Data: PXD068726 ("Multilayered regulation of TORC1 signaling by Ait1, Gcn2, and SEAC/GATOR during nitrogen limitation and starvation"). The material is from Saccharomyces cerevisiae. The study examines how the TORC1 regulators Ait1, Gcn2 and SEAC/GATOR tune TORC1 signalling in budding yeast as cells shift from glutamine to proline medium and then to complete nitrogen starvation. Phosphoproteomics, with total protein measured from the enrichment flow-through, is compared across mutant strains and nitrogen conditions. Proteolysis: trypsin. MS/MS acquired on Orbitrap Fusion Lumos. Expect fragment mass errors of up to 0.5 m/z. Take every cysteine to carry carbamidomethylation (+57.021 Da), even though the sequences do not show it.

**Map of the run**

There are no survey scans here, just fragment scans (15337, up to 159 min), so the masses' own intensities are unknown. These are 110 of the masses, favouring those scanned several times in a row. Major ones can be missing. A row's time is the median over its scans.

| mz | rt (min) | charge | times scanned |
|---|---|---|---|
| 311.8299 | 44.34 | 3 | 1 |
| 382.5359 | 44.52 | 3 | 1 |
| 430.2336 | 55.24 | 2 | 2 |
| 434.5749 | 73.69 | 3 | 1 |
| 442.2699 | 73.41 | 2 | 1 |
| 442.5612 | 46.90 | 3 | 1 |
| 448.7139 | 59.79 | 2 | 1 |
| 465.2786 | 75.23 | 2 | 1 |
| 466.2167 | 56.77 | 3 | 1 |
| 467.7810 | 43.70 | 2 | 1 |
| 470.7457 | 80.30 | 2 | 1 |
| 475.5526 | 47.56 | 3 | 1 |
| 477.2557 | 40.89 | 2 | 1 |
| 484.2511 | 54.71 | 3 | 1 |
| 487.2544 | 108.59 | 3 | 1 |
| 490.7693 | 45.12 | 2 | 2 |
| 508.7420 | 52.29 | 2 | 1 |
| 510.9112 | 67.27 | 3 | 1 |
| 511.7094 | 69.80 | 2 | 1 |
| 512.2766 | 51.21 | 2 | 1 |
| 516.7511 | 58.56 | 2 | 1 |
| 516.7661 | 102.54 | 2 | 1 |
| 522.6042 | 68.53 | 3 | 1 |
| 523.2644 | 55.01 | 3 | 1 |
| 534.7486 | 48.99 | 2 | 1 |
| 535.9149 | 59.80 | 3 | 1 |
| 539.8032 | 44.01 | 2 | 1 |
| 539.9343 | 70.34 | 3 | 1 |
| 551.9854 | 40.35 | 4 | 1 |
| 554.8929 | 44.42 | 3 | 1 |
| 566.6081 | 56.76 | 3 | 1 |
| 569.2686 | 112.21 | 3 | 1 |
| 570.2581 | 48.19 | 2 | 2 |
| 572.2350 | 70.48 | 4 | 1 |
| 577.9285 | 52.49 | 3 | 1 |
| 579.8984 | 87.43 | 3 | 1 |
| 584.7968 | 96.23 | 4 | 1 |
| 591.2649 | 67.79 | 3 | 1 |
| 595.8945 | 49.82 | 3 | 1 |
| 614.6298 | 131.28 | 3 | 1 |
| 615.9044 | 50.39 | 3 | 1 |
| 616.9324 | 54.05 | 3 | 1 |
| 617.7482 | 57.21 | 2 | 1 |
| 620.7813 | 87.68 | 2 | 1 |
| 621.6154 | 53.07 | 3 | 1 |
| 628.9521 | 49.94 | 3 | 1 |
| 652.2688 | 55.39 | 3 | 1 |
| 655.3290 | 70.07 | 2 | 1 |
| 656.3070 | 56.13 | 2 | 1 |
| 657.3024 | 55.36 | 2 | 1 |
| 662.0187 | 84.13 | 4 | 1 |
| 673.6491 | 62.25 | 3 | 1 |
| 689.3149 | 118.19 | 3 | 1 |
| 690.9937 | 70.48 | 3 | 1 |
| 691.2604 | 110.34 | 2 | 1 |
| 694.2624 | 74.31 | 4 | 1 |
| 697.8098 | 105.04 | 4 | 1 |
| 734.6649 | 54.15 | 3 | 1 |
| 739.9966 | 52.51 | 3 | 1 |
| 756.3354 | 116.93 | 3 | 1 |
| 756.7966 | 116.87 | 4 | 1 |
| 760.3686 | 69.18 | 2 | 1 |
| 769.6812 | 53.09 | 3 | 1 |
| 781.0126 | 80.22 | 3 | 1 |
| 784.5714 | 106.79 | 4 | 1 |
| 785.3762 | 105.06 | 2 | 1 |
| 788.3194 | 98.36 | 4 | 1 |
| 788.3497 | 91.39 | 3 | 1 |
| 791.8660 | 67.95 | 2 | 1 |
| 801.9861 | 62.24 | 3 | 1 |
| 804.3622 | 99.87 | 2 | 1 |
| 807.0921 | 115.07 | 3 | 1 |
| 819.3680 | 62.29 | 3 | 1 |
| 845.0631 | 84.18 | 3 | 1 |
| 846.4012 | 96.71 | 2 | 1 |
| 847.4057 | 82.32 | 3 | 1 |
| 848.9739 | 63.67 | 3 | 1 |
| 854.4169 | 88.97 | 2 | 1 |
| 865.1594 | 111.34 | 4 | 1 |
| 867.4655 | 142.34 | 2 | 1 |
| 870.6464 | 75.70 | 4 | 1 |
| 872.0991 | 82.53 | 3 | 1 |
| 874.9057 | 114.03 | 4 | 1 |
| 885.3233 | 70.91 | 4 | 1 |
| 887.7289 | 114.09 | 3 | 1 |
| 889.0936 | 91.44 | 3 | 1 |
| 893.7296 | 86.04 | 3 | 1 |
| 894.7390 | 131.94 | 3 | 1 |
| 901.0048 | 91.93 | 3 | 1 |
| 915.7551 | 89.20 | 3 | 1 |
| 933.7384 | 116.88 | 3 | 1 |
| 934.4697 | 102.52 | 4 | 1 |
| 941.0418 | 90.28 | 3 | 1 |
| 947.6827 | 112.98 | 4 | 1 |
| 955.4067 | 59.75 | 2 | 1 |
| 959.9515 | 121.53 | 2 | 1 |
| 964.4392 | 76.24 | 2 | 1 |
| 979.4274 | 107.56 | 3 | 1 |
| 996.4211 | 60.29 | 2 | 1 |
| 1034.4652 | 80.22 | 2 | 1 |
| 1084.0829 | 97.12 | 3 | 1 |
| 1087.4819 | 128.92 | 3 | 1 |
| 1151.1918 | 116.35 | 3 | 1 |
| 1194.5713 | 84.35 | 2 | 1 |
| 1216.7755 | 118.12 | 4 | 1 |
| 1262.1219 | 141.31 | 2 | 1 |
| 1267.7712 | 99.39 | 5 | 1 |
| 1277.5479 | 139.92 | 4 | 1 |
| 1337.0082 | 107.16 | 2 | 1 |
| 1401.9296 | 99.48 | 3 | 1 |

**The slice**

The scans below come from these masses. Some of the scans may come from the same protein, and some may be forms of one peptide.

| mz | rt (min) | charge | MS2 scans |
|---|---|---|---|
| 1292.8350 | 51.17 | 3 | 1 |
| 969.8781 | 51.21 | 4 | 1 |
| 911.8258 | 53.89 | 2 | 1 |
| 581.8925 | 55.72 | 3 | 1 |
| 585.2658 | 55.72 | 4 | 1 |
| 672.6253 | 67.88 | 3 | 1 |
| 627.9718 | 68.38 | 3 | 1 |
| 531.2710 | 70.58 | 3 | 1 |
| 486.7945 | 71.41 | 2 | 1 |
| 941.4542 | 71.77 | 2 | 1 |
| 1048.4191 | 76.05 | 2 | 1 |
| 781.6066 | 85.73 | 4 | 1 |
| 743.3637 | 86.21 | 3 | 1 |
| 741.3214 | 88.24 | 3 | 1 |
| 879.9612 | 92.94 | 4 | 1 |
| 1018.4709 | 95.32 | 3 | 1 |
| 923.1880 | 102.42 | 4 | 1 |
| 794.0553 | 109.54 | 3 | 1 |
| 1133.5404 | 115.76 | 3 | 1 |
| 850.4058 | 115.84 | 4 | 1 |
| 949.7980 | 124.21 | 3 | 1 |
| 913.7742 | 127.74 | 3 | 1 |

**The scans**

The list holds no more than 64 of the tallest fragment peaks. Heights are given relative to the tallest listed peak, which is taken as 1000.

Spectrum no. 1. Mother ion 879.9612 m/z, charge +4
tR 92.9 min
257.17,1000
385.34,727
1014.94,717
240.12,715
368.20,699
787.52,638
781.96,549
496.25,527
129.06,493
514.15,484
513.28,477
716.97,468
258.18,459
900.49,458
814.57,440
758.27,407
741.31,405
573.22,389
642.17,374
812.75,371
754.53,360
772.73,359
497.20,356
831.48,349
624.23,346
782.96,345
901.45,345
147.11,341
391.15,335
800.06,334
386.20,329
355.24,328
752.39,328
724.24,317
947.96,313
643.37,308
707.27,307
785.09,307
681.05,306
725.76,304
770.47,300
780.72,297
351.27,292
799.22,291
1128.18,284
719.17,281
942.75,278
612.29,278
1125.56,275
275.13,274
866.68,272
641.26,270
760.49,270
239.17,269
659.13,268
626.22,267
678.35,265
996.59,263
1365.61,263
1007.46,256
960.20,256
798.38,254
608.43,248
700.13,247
Peptide call: VEQQQQQQQQQQQQQLLQQQLLQQQQQK [good, 90%]
Source protein: Transcriptional repressor OPI1 (OPI1, P21957)
Interpreted peaks: y1-H2O at 129.06; y1 at 147.11; y2-H2O at 257.17; y2 at 275.13; y4-H2O at 513.28; y5-H2O at 641.26; y5 at 659.13; b6 at 741.31; y6-NH3 at 770.47; y6 at 787.52; y7 at 900.49; y8-NH3 at 996.59; b9 at 1125.56; b22 2+ at 1365.61

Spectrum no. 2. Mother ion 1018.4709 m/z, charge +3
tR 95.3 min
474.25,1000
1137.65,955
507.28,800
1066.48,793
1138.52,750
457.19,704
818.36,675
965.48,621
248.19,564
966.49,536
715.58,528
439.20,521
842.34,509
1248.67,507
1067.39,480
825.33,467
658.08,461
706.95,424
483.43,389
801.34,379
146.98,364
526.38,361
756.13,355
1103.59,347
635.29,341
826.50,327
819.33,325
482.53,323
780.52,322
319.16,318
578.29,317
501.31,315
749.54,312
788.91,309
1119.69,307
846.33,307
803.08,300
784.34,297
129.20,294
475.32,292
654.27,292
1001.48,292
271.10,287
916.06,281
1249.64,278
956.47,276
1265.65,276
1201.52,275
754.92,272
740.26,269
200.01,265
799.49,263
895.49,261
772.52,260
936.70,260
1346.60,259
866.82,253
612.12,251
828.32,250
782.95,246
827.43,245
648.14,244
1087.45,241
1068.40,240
Peptide call: KGSSNPPSASSSNNNFLQATFS(ph)NGASTATK as its M+1 isotope [firm, 98%]
Source protein: Ubiquitin ligase-binding protein BUL2 (BUL2, Q03758)
Interpreted peaks: y1-H2O at 129.20; y1 at 146.98; y2 at 248.19; y3 at 319.16; b10 2+ or b5-NH3 at 457.19; b5 at 474.25; b5 isotope at 475.32; y5 at 507.28; y6 at 578.29; y7 at 635.29; b15 2+ at 715.58; y8 at 749.54; b16 2+ at 788.91; y9-H3PO4 at 818.36; y9-H3PO4 isotope at 819.33; b10-H2O at 895.49; y10-H3PO4 at 965.48; y11-H3PO4 at 1066.48; y11-H3PO4 isotope at 1067.39; b12 at 1087.45; b22-H3PO4 2+ at 1103.59; y12-H3PO4 at 1137.65; y12-H3PO4 isotope at 1138.52; b13 at 1201.52; y13-H3PO4 at 1265.65; y13-NH3 at 1346.60

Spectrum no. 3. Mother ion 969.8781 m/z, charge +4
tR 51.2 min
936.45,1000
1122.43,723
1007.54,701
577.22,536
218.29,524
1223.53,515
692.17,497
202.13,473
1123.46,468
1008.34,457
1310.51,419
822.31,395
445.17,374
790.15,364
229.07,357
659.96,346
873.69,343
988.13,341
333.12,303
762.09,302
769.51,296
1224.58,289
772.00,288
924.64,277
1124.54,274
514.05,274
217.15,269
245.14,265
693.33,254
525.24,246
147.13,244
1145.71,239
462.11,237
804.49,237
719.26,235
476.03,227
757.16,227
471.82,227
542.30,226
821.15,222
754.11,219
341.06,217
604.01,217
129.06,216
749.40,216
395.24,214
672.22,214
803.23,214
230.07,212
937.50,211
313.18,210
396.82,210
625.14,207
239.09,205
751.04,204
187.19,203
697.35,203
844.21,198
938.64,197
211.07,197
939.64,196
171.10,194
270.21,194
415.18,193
Peptide call: GNGESDETTTDNNNSGNSNSNSNQQSTDADEDDEDAK [good, 90%]
Source protein: 26S proteasome regulatory subunit 7 homolog (RPT1, P33299)
Interpreted peaks: y1-H2O at 129.06; y1 at 147.13; b3-H2O at 211.07; y2 at 218.29; b3 at 229.07; y3 at 333.12; b4-NH3 at 341.06; b5 at 445.17; y4 at 462.11; b6-H2O at 542.30; y5 at 577.22; b7-NH3 at 672.22; y6 at 692.17; y6 isotope at 693.33; b8 at 790.15; y7-H2O at 803.23; y7 at 821.15; y8 at 936.45; y8 isotope at 937.50; y9 at 1007.54; y9 isotope at 1008.34; y10 at 1122.43; y10 isotope at 1123.46; y11 at 1223.53; y11 isotope at 1224.58; y12 at 1310.51

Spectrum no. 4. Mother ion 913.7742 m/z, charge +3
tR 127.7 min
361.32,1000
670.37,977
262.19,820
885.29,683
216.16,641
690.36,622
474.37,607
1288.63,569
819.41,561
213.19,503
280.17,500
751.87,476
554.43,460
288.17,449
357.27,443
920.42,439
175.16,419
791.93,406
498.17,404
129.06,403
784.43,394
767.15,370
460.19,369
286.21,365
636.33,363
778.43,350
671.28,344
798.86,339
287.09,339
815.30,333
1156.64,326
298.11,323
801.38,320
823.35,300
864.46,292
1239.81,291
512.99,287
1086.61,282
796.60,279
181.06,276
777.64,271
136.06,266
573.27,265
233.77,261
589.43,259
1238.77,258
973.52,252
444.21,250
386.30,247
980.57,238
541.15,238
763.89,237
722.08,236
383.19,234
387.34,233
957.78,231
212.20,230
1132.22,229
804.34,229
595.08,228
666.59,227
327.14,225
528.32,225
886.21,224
Peptide call: SQVGEAPSLLSSNN(deam)T(ph)SNSNTPVSVIR [speculative, 30%]; SQVGEAPSLLSSN(deam)NT(ph)SNSNTPVSVIR [speculative, 25%]; SQVGEAPSLLSSNNT(ph)SNSN(deam)TPVSVIR [speculative, 25%]; something else [speculative, 20%]
Source protein: Protein PTI1 (PTI1, P39927), if the peptide is right
Interpreted peaks (first sequence): y1 at 175.16; b2 at 216.16; y2 at 288.17; y7 2+ at 386.30; y4 at 474.37; y5 at 573.27; y6 at 670.37; y6 isotope at 671.28; b16-H3PO4 2+ at 778.43; y8 at 885.29; y8 isotope at 886.21; y10 at 1086.61; b12 at 1156.64

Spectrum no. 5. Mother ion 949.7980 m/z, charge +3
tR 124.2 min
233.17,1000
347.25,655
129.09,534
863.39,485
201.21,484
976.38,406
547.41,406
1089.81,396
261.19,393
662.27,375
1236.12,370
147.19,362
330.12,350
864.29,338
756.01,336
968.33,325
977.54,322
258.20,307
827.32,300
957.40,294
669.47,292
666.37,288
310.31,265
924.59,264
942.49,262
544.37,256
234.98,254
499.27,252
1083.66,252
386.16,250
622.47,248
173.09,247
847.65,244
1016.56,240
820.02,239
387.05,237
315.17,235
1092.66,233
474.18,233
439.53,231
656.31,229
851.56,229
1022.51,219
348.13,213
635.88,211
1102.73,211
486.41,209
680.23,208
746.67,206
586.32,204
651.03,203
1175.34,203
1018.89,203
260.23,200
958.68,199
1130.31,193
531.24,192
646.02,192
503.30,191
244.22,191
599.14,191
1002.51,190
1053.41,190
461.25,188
Peptide call: FLSLENRSS(ph)PDENSTLLSNDSISLK as its M+1 isotope [fair, 75%]; FLSLENRS(ph)SPDENSTLLSNDSISLK as its M+1 isotope [speculative, 15%]
Source protein: ATP-dependent 6-phosphofructokinase subunit beta (PFK2, P16862)
Interpreted peaks (first sequence): y1-H2O at 129.09; y1 at 147.19; a2 at 233.17; y2 at 260.23; b2 at 261.19; y3 at 347.25; b4 at 461.25; b8 2+ at 474.18; y5 at 547.41; y6 at 662.27; b14-H2O 2+ at 820.02; y8 at 863.39; y8 isotope at 864.29; y9 at 976.38; y9 isotope at 977.54; b9-H3PO4 at 1016.56; y10 at 1089.81

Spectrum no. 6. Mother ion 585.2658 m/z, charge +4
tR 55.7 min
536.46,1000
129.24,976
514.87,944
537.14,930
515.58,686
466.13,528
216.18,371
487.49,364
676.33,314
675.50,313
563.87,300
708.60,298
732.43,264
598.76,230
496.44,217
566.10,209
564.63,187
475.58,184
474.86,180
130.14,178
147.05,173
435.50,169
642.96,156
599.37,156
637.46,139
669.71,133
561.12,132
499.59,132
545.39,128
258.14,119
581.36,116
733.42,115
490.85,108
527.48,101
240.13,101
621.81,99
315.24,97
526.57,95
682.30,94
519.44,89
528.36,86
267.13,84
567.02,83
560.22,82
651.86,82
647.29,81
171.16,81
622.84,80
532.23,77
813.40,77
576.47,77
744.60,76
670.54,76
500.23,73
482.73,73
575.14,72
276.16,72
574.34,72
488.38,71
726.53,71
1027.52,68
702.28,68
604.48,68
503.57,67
Peptide call: SKVDDLRS(ph)DEDEHGTVAQEK [firm, 98%]
Source protein: Telomere length regulator protein RIF1 (RIF1, P29539)
Interpreted peaks: y1-H2O at 129.24; y1 at 147.05; b2 at 216.18; y2-H2O at 258.14; y2 at 276.16; b3 at 315.24; y8 2+ at 435.50; b13 3+ at 536.46; b5 at 545.39; y5 at 574.34; y15 3+ at 598.76; y11 2+ or b11-H3PO4 2+ at 621.81; y6 at 675.50; y18 3+ at 708.60; b12-H2O 2+ at 726.53; y7 at 732.43; y7 isotope at 733.42

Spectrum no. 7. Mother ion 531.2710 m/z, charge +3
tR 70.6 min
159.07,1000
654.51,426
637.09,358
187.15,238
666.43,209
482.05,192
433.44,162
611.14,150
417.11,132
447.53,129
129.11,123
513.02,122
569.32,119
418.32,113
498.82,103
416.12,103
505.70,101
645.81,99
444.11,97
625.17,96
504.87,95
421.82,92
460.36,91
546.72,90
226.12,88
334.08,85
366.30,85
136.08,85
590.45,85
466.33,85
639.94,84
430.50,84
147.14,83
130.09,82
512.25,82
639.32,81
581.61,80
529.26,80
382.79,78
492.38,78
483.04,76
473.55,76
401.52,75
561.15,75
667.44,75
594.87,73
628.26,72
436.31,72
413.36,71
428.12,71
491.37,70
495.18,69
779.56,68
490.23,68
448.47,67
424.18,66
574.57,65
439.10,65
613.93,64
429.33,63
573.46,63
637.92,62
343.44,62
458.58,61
Peptide call: SVST(ph)EDNIHLLRK [fair, 75%]; SVS(ph)TEDNIHLLRK [speculative, 25%]
Source protein: Ubiquitin ligase-binding protein BUL2 (BUL2, Q03758)
Interpreted peaks (first sequence): y1-H2O at 129.11; y1 at 147.14; a2 at 159.07; b2 at 187.15; y3 at 416.12; y7 2+ at 447.53; parent-H3PO4 3+ at 498.82; y8 2+ at 504.87; y4-NH3 at 512.25; y4 at 529.26; y9 2+ at 569.32; y11-H3PO4 2+ at 654.51; y5 at 666.43; y5 isotope at 667.44; y6 at 779.56

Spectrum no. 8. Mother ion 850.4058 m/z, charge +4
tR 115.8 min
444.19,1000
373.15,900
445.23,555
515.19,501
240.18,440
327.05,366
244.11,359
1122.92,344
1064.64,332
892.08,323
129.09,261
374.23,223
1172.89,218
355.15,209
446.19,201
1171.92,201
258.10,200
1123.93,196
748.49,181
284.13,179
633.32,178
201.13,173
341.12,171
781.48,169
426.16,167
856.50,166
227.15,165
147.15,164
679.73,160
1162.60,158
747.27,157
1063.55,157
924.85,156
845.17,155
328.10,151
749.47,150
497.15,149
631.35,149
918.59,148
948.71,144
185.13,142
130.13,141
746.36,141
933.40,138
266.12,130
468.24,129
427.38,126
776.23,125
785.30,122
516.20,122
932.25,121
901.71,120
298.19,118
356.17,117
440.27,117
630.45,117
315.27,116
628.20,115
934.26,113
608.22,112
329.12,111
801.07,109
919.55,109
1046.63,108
Peptide call: (ac)-SQDAAIAEQTPVEHLSAVDSAS(ph)HSVLSTPSNK [speculative, 35%]; (ac)-SQDAAIAEQTPVEHLSAVDS(ph)ASHSVLSTPSNK [speculative, 25%]; (ac)-SQDAAIAEQTPVEHLS(ph)AVDSASHSVLSTPSNK [speculative, 15%]; (ac)-SQDAAIAEQT(ph)PVEHLSAVDSASHSVLSTPSNK [speculative, 10%]
Source protein: High-affinity hexose transporter HXT6 (HXT6, P39003) (or a close relative)
Interpreted peaks (first sequence): y1-H2O at 129.09; y1 at 147.15; b2-H2O at 240.18; y2-NH3 at 244.11; b2 at 258.10; b3-H2O at 355.15; b3 at 373.15; b3 isotope at 374.23; b4-H2O at 426.16; b4 at 444.19; y4 at 445.23; y4 isotope at 446.19; b5-H2O at 497.15; b5 at 515.19; b5 isotope at 516.20; b6 at 628.20; y6 at 633.32; y7 at 746.36; b20 2+ at 1046.63; y20-H2O 2+ at 1064.64; y21 2+ at 1122.92

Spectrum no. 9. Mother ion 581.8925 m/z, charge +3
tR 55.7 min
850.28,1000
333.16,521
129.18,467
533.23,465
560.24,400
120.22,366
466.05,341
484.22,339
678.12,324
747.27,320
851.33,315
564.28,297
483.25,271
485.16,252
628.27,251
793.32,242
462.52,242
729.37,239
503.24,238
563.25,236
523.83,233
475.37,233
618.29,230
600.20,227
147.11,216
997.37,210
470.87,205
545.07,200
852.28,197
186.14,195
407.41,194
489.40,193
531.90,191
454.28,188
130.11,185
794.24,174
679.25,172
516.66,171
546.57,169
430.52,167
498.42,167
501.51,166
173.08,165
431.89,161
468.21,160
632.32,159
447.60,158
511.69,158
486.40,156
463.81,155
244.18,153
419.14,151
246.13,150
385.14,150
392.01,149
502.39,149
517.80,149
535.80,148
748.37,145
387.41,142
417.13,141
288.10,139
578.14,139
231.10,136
Peptide call: N(deam)GKDSDEFGDDDDGEK [good, 95%]
Source protein: Ribosomal RNA-processing protein 12 (RRP12, Q12754)
Interpreted peaks: Imm-F at 120.22; y1-H2O at 129.18; y1 at 147.11; b2 at 173.08; y3 at 333.16; b8 2+ at 447.60; b5 at 503.24; y5 at 563.25; b6-H2O at 600.20; b6 at 618.29; y6 at 678.12; y6 isotope at 679.25; b7 at 747.27; b7 isotope at 748.37; y7 at 793.32; y8 at 850.28; y8 isotope at 851.33; y9 at 997.37

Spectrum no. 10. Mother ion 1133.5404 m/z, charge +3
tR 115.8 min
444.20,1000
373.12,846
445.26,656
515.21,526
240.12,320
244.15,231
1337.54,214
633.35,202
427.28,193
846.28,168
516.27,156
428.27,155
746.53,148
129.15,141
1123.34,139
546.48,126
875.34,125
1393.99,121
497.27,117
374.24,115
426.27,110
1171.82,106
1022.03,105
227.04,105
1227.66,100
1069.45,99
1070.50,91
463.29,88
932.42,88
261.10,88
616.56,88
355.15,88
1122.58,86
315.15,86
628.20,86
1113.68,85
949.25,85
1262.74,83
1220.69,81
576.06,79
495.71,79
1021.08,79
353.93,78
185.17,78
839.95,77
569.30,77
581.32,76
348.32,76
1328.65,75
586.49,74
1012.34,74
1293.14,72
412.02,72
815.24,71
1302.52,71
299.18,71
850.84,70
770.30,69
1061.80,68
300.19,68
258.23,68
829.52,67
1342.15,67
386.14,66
Peptide call: (ac)-SQDAAIAEQTPVEHLSAVDS(ph)ASHSVLSTPSNK [tentative, 45%]; (ac)-SQDAAIAEQTPVEHLS(ph)AVDSASHSVLSTPSNK [speculative, 25%]; (ac)-SQDAAIAEQTPVEHLSAVDSAS(ph)HSVLSTPSNK [speculative, 20%]; (ac)-SQDAAIAEQT(ph)PVEHLSAVDSASHSVLSTPSNK [speculative, 5%]
Source protein: High-affinity hexose transporter HXT6 (HXT6, P39003) (or a close relative)
Interpreted peaks (first sequence): y1-H2O at 129.15; b2-H2O at 240.12; y2-NH3 at 244.15; b2 at 258.23; y2 at 261.10; y3 at 348.32; b3-H2O at 355.15; b3 at 373.12; b3 isotope at 374.24; b4-H2O at 426.27; y4-H2O at 427.28; b4 at 444.20; y4 at 445.26; b5-H2O at 497.27; b5 at 515.21; b5 isotope at 516.27; y5 at 546.48; b6 at 628.20; y6 at 633.35; y7 at 746.53; y23 3+ at 815.24; y9 at 932.42; y10 at 1069.45; y21 2+ at 1123.34; y22 2+ at 1171.82; y12 at 1227.66; y27-H3PO4 2+ at 1393.99

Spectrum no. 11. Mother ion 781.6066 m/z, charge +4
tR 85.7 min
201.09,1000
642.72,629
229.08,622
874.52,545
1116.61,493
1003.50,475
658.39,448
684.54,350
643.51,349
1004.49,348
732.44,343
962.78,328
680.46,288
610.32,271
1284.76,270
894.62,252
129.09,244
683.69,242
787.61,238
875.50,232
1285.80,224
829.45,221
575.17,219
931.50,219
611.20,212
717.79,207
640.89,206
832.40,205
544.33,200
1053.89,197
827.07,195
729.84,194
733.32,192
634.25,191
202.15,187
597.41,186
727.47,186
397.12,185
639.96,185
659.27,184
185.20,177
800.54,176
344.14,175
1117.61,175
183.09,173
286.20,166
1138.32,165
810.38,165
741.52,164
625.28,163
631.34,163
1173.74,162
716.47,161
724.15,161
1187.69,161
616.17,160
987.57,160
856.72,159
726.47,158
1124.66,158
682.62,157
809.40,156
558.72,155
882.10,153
Peptide call: VEDSTEAATEKLSS(ph)ET(ph)PALESEGPQTKK as its M+1 isotope [tentative, 55%]; VEDSTEAATEKLS(ph)SET(ph)PALESEGPQTKK as its M+1 isotope [speculative, 20%]; VEDSTEAAT(ph)EKLSSET(ph)PALESEGPQTKK as its M+1 isotope [speculative, 5%]; VEDS(ph)TEAATEKLSSET(ph)PALESEGPQTKK as its M+1 isotope [speculative, 5%]
Source protein: Multisite-specific tRNA:(cytosine-C(5))-methyltransferase (NCL1, P38205)
Interpreted peaks (first sequence): y1-H2O at 129.09; a2 at 201.09; b2 at 229.08; b3 at 344.14; y6 at 658.39; y6 isotope at 659.27; y13-H3PO4 2+ at 684.54; b7 at 732.44; b7 isotope at 733.32; y7 at 787.61; b15 2+ at 829.45; y15-H3PO4 2+ at 832.40; y8 at 874.52; y8 isotope at 875.50; y9 at 1003.50; y9 isotope at 1004.49; y10 at 1116.61; y10 isotope at 1117.61; y11 at 1187.69; y12 at 1284.76; y12 isotope at 1285.80

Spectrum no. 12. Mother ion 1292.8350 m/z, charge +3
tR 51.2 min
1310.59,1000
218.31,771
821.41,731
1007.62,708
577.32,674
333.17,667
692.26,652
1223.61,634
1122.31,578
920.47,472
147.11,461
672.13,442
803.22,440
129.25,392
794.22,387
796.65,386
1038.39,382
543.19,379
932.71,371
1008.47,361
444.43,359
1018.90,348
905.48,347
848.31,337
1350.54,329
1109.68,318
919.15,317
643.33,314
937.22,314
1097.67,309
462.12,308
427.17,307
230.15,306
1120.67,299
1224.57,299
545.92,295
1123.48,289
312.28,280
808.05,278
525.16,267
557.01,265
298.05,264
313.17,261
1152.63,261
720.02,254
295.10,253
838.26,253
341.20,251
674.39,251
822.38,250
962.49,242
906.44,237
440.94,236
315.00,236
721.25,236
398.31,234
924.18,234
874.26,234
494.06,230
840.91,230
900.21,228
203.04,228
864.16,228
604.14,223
The same neutral mass as scan 3, in a different charge state and at about the same time. Shared peaks include that scan's y4, y5, y6, y7, y9, y10, y11 and y12.
Peptide call: GNGESDETTTDNNNSGNSNSNSNQQSTDADEDDEDAK [good, 90%]
Source protein: 26S proteasome regulatory subunit 7 homolog (RPT1, P33299)
Interpreted peaks: y1-H2O at 129.25; y1 at 147.11; y2 at 218.31; y3 at 333.17; b4-NH3 at 341.20; y4 at 462.12; y5 at 577.32; y6-H2O at 674.39; y6 at 692.26; y13 2+ at 720.02; y7 at 821.41; y7 isotope at 822.38; y15 2+ at 840.91; b9-NH3 at 874.26; y9 at 1007.62; y9 isotope at 1008.47; y10 at 1122.31; y10 isotope at 1123.48; y11 at 1223.61; y11 isotope at 1224.57; y12 at 1310.59

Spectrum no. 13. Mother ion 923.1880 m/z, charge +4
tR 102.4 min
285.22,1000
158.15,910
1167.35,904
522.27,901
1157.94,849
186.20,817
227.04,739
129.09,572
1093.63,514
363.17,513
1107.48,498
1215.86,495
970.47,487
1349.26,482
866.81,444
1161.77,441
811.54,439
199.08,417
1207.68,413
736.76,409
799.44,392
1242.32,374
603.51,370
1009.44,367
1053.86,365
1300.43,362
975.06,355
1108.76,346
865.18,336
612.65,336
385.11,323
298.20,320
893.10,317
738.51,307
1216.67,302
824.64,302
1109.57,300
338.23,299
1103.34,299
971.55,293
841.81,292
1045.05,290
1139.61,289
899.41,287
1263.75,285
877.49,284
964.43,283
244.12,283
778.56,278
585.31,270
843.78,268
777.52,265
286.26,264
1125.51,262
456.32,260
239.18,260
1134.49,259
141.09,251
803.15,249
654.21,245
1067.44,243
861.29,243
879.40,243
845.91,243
Peptide call: NAVSTKPTPPPAPEASAES(ph)GLS(ph)SKVHSYTDLAYR as its M+1 isotope [speculative, 15%]; NAVSTKPTPPPAPEASAESGLS(ph)S(ph)KVHSYTDLAYR as its M+1 isotope [speculative, 10%]; NAVSTKPTPPPAPEASAES(ph)GLSS(ph)KVHSYTDLAYR as its M+1 isotope [speculative, 10%]; NAVSTKPTPPPAPEAS(ph)AESGLS(ph)SKVHSYTDLAYR as its M+1 isotope [speculative, 10%]; something else [tentative, 55%]
Source protein: ATP-dependent 6-phosphofructokinase subunit beta (PFK2, P16862), if the peptide is right
Interpreted peaks (first sequence): a2 at 158.15; b2 at 186.20; b3 at 285.22; y2 at 338.23; b5-NH3 at 456.32; y4 at 522.27; y6 at 738.51; b8 at 799.44; y22 3+ at 843.78; b9-NH3 at 879.40; y25-H3PO4 3+ or y24 3+ at 899.41; y26 3+ at 964.43; y9 or b22 2+ at 1125.51; b12 at 1161.77; y21 2+ or y22-H3PO4 2+ at 1215.86; y23 2+ at 1300.43

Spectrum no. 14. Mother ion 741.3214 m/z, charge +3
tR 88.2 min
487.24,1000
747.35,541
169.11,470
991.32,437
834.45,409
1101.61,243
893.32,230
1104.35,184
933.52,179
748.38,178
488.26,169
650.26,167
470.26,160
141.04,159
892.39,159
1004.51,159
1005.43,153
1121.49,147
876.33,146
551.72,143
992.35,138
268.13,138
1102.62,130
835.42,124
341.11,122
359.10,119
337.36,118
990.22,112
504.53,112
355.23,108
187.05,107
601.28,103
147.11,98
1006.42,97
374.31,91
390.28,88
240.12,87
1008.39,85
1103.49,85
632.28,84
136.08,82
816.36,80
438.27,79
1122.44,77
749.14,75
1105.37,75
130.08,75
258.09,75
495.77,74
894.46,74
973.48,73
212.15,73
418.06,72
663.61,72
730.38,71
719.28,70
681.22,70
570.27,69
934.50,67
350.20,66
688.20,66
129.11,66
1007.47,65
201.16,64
Peptide call: QTHS(ph)DDEDLPAVSPYPNEK [fair, 75%]; QT(ph)HSDDEDLPAVSPYPNEK [speculative, 25%]
Source protein: Saccharopine dehydrogenase [NAD(+), L-lysine-forming] (LYS1, P38998)
Interpreted peaks (first sequence): y1-H2O at 129.11; Imm-Y at 136.08; y1 at 147.11; b2-H2O at 212.15; b3-NH3 at 350.20; y3 at 390.28; y4-NH3 at 470.26; y4 at 487.24; y4 isotope at 488.26; b5-NH3 or y5-H2O at 632.28; y5 at 650.26; y6 at 747.35; y6 isotope at 748.38; y7-H2O at 816.36; y7 at 834.45; y7 isotope at 835.42; b7-NH3 at 876.33; b7 at 893.32; b7 isotope at 894.46; y8 at 933.52; y8 isotope at 934.50; b8-NH3 at 991.32; b8-NH3 isotope at 992.35; y9 at 1004.51; b8 at 1008.39; y10 at 1101.61; y10 isotope at 1102.62; b9-NH3 at 1104.35; b9-NH3 isotope at 1105.37; b9 at 1121.49; b9 isotope at 1122.44

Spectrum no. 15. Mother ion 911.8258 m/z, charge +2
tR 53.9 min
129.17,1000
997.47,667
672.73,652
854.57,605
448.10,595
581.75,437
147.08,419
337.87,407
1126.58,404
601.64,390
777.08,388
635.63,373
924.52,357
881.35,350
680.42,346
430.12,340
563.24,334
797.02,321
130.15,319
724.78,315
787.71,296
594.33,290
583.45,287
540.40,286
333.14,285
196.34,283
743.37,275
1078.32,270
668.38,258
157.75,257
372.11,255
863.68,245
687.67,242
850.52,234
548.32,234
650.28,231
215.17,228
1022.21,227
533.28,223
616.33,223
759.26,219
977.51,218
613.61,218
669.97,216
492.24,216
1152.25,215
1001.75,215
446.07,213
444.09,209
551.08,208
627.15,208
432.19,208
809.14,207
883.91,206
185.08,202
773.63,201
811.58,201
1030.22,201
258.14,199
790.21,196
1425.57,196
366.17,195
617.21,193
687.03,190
Relative to scan 9, the neutral mass is about 78.98 Da heavier. The peaks in common include that scan's y1, y3, y5, y8 and y9.
Peptide call: NGKDS(ph)DEFGDDDDGEK [firm, 99%]
Source protein: Ribosomal RNA-processing protein 12 (RRP12, Q12754)
Interpreted peaks: y1-H2O at 129.17; y1 at 147.08; y2-H2O at 258.14; y3 at 333.14; y4 at 448.10; y5 at 563.24; b11-H3PO4 2+ at 581.75; b7-NH3 at 809.14; y8 at 850.52; y9 at 997.47; b9 at 1030.22; y10 at 1126.58; y13-H3PO4 at 1425.57

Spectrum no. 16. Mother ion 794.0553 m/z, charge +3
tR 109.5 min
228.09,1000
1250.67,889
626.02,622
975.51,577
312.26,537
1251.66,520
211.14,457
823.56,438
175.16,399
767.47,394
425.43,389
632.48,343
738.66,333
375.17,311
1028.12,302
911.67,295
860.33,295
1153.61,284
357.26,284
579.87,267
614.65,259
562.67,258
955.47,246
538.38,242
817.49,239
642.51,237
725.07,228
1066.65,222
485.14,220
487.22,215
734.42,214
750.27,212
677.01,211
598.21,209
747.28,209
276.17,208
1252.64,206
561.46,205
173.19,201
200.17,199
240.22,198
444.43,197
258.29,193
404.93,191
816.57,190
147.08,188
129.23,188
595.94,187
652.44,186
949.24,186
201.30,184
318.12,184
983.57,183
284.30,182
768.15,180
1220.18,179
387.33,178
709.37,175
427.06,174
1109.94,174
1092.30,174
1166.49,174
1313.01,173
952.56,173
Peptide call: VQFSTSVLST(ph)PSNEGNNLIHR [tentative, 60%]; VQFSTSVLS(ph)TPSNEGNNLIHR [speculative, 35%]
Source protein: S-methylmethionine permease 1 (MMP1, Q12372)
Interpreted peaks (first sequence): y1 at 175.16; a2 at 200.17; b2-NH3 at 211.14; b2 at 228.09; y2 at 312.26; b3-H2O at 357.26; b3 at 375.17; y3 at 425.43; y4 at 538.38; b11 2+ at 614.65; y11 2+ at 626.02; y5 at 652.44; y14-H3PO4 2+ at 767.47; y14 2+ at 816.57; y7 at 823.56; y8 at 952.56; y19-H3PO4 2+ at 1028.12; y9 at 1066.65; y20-H3PO4 2+ at 1092.30; y10 at 1153.61; y11 at 1250.67; y11 isotope at 1251.66

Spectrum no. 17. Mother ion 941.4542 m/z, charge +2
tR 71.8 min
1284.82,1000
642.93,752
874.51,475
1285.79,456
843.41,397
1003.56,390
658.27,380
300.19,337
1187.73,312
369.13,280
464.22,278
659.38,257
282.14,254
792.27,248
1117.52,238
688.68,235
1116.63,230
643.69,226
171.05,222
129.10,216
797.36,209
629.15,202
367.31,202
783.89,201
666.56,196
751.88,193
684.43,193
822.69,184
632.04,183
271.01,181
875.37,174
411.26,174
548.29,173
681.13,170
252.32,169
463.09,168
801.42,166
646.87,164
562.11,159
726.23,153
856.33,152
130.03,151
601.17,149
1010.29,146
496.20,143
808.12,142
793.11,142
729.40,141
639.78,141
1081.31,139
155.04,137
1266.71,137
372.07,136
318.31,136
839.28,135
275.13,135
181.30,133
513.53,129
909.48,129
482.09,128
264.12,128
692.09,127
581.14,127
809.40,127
Peptide call: LSSET(ph)PALESEGPQTKK [good, 85%]; LS(ph)SETPALESEGPQTKK [speculative, 10%]
Source protein: Multisite-specific tRNA:(cytosine-C(5))-methyltransferase (NCL1, P38205)
Interpreted peaks (first sequence): y1-H2O at 129.10; y2 at 275.13; y12 2+ at 642.93; y6 at 658.27; y13-H3PO4 2+ at 684.43; y8 at 874.51; y8 isotope at 875.37; y9 at 1003.56; y10 at 1116.63; y11 at 1187.73; y12-H2O at 1266.71; y12 at 1284.82; y12 isotope at 1285.79

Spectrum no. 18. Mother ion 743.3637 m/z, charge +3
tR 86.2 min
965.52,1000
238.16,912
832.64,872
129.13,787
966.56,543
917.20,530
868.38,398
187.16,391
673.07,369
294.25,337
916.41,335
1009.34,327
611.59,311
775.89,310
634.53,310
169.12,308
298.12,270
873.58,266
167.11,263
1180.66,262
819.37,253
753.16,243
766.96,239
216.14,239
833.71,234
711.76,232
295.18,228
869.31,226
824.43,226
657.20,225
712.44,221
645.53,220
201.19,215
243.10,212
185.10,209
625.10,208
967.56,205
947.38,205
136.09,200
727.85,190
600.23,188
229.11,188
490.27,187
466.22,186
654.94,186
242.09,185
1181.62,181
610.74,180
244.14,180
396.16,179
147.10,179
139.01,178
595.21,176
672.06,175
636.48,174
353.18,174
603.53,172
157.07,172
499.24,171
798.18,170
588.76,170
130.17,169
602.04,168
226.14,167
Peptide call: LDS(ph)PALELQSKPDKSDEFK as its M+1 isotope [firm, 99%]
Source protein: Protein PSP2 (PSP2, P50109)
Interpreted peaks: y1-H2O at 129.13; y1 at 147.10; a2 at 201.19; b2 at 229.11; y2 at 294.25; b3-H3PO4 at 298.12; b3 at 396.16; b5-H3PO4 at 466.22; y16 3+ at 611.59; y11 2+ at 654.94; y12 2+ at 711.76; b14-H3PO4 2+ at 753.16; y13-H2O 2+ at 766.96; y13 2+ at 775.89; y14 2+ at 832.64; y7 at 868.38; y7 isotope at 869.31; y16 2+ at 916.41; y8 at 965.52; y8 isotope at 966.56; y10 at 1180.66; y10 isotope at 1181.62

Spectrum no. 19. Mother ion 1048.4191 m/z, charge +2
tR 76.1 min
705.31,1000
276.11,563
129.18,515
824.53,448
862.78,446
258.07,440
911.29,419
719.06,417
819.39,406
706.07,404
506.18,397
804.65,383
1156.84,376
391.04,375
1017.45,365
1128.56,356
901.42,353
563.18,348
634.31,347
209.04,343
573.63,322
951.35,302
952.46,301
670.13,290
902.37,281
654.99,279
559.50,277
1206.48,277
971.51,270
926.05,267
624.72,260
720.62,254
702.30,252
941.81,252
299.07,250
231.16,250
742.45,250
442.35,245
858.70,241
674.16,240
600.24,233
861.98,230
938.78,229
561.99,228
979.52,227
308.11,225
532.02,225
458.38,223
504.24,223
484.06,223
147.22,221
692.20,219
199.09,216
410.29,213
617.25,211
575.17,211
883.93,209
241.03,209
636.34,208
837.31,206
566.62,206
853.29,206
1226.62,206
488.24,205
Peptide call: KDT(ph)DSENNIT(ph)IAQDDEK [tentative, 50%]; KDTDS(ph)ENNIT(ph)IAQDDEK [speculative, 30%]; KDT(ph)DS(ph)ENNITIAQDDEK [speculative, 15%]
Source protein: Uridine permease (FUI1, P38196)
Interpreted peaks (first sequence): y1 at 147.22; y2 at 276.11; y3 at 391.04; y4-H2O at 488.24; y4 at 506.18; y5-NH3 at 617.25; y5 at 634.31; y6 at 705.31; b14-H3PO4 2+ at 804.65; b7-NH3 or b14 2+ at 853.29; b15-H3PO4 2+ at 861.98; y8-H3PO4 at 901.42; y10-H3PO4 at 1128.56; y10 at 1226.62

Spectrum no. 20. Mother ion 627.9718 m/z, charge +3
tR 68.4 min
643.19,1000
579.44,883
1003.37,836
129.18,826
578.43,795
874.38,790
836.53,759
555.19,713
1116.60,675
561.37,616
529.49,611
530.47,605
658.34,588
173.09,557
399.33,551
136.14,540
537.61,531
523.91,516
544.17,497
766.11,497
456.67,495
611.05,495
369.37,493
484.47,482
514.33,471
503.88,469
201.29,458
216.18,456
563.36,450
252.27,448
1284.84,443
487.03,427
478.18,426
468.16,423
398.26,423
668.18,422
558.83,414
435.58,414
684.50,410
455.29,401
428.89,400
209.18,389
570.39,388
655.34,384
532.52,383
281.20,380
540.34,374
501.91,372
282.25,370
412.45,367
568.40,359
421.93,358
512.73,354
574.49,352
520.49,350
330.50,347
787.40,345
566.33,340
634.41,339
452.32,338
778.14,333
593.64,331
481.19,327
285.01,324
The same neutral mass as scan 17, in a different charge state, but 3 min earlier. The peaks in common include that scan's y6, y8, y9, y10 and y12 2+.
Peptide call: LSSET(ph)PALESEGPQTKK [fair, 65%]; LSS(ph)ETPALESEGPQTKK [speculative, 30%]; LS(ph)SETPALESEGPQTKK [speculative, 5%]
Source protein: Multisite-specific tRNA:(cytosine-C(5))-methyltransferase (NCL1, P38205)
Interpreted peaks (first sequence): a2 at 173.09; y14 3+ at 532.52; y10 2+ at 558.83; y15 3+ at 561.37; y12 2+ at 643.19; y6 at 658.34; b7 at 766.11; y7 at 787.40; y8 at 874.38; y9 at 1003.37; y10 at 1116.60

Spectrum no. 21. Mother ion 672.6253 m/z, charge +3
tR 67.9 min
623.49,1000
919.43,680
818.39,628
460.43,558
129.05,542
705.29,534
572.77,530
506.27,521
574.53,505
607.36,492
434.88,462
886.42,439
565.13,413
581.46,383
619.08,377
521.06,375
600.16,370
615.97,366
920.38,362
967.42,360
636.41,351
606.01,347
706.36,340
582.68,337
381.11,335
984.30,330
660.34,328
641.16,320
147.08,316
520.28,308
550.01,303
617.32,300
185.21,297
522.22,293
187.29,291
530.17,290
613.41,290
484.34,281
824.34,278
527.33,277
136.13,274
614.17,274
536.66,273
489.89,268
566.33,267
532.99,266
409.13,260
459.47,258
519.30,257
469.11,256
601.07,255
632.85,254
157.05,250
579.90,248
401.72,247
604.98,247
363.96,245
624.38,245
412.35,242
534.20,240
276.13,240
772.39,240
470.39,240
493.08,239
Peptide call: KDTDS(ph)ENNITIAQDDEK [fair, 70%]; KDT(ph)DSENNITIAQDDEK [speculative, 30%]
Source protein: Uridine permease (FUI1, P38196)
Interpreted peaks (first sequence): y1-H2O at 129.05; y1 at 147.08; y2 at 276.13; y8 2+ at 460.43; b8 2+ at 493.08; y4 at 506.27; b10 2+ at 600.16; b11-H3PO4 2+ at 607.36; y5-NH3 at 617.32; y6 at 705.29; b7-H3PO4 at 772.39; y7 at 818.39; y8 at 919.43; y8 isotope at 920.38; b8 at 984.30

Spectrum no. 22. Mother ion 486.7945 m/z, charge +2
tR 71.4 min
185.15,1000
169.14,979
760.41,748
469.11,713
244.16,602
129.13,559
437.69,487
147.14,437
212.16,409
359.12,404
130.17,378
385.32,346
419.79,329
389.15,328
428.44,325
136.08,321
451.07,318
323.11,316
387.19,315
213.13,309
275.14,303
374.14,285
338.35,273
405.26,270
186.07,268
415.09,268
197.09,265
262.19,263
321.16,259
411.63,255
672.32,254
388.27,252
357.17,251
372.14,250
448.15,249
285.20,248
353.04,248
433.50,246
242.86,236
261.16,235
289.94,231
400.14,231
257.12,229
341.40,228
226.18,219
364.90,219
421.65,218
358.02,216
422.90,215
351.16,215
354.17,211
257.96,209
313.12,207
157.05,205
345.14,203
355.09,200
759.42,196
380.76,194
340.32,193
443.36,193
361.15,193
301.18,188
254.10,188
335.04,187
Peptide call: VIGSELVQK [good, 95%]
Source protein: 26S proteasome regulatory subunit 7 homolog (RPT1, P33299)
Interpreted peaks: y1 at 147.14; a2 at 185.15; y4 2+ at 244.16; y2-H2O at 257.12; y2 at 275.14; b4 at 357.17; y3 at 374.14; y7 2+ at 380.76; y8 2+ at 437.69; y7 at 760.41

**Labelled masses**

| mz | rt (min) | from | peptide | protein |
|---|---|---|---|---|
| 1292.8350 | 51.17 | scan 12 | GNGESDETTTDNNNSGNSNSNSNQQSTDADEDDEDAK | RPT1 |
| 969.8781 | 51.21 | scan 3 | GNGESDETTTDNNNSGNSNSNSNQQSTDADEDDEDAK | RPT1 |
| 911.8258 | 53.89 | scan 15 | NGKDS(ph)DEFGDDDDGEK | RRP12 |
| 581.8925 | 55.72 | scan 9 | N(deam)GKDSDEFGDDDDGEK | RRP12 |
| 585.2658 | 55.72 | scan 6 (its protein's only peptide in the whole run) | SKVDDLRS(ph)DEDEHGTVAQEK | RIF1 (rests on one peptide) |
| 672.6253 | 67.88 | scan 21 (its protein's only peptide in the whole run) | KDTDS(ph)ENNITIAQDDEK (site uncertain) | FUI1 (rests on one peptide) |
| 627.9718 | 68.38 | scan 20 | LSSET(ph)PALESEGPQTKK (site uncertain) | NCL1 |
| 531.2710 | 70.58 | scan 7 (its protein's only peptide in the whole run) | SVST(ph)EDNIHLLRK (site uncertain) | BUL2 (rests on one peptide) |
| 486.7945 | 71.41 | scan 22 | VIGSELVQK | RPT1 |
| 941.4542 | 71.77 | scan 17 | LSSET(ph)PALESEGPQTKK (site uncertain) | NCL1 |
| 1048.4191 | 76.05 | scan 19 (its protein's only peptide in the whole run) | KDT(ph)DSENNIT(ph)IAQDDEK (site uncertain) | FUI1 (rests on one peptide) |
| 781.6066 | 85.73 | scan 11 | VEDSTEAATEKLSS(ph)ET(ph)PALESEGPQTKK as its M+1 isotope (site uncertain) | NCL1 |
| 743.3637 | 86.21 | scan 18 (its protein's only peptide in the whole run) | LDS(ph)PALELQSKPDKSDEFK as its M+1 isotope | PSP2 (rests on one peptide) |
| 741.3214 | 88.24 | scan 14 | QTHS(ph)DDEDLPAVSPYPNEK (site uncertain) | LYS1 |
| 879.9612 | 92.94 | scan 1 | VEQQQQQQQQQQQQQLLQQQLLQQQQQK | OPI1 |
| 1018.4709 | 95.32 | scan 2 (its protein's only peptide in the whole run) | KGSSNPPSASSSNNNFLQATFS(ph)NGASTATK as its M+1 isotope | BUL2 (rests on one peptide) |
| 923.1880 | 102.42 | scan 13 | NAVSTKPTPPPAPEASAES(ph)GLS(ph)SKVHSYTDLAYR as its M+1 isotope (only a guess) | PFK2, if the peptide is right |
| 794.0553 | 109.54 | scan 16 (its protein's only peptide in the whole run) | VQFSTSVLST(ph)PSNEGNNLIHR (site uncertain) | MMP1 (rests on one peptide) |
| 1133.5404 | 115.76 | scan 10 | (ac)-SQDAAIAEQTPVEHLSAVDS(ph)ASHSVLSTPSNK (site uncertain) | HXT6 (or a close relative) |
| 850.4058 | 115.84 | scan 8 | (ac)-SQDAAIAEQTPVEHLSAVDSAS(ph)HSVLSTPSNK (site uncertain) | HXT6 (or a close relative) |
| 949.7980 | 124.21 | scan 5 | FLSLENRSS(ph)PDENSTLLSNDSISLK as its M+1 isotope (site uncertain) | PFK2 |
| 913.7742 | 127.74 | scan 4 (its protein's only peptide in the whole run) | SQVGEAPSLLSSNN(deam)T(ph)SNSNTPVSVIR (only a guess) | PTI1, if the peptide is right (rests on one peptide) |

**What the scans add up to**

- Scans 2 and 7: 2 peptides of Ubiquitin ligase-binding protein BUL2 (BUL2, Q03758). These scans cover residues 19-31 and 815-844 of its 920 residues.
- Scans 3, 12 and 22: 2 peptides of 26S proteasome regulatory subunit 7 homolog (RPT1, P33299). These scans cover residues 108-144 and 274-282 of its 467 residues.
- Scans 11, 17 and 20: 2 peptides of Multisite-specific tRNA:(cytosine-C(5))-methyltransferase (NCL1, P38205). These scans cover residues 411-438 of its 684 residues.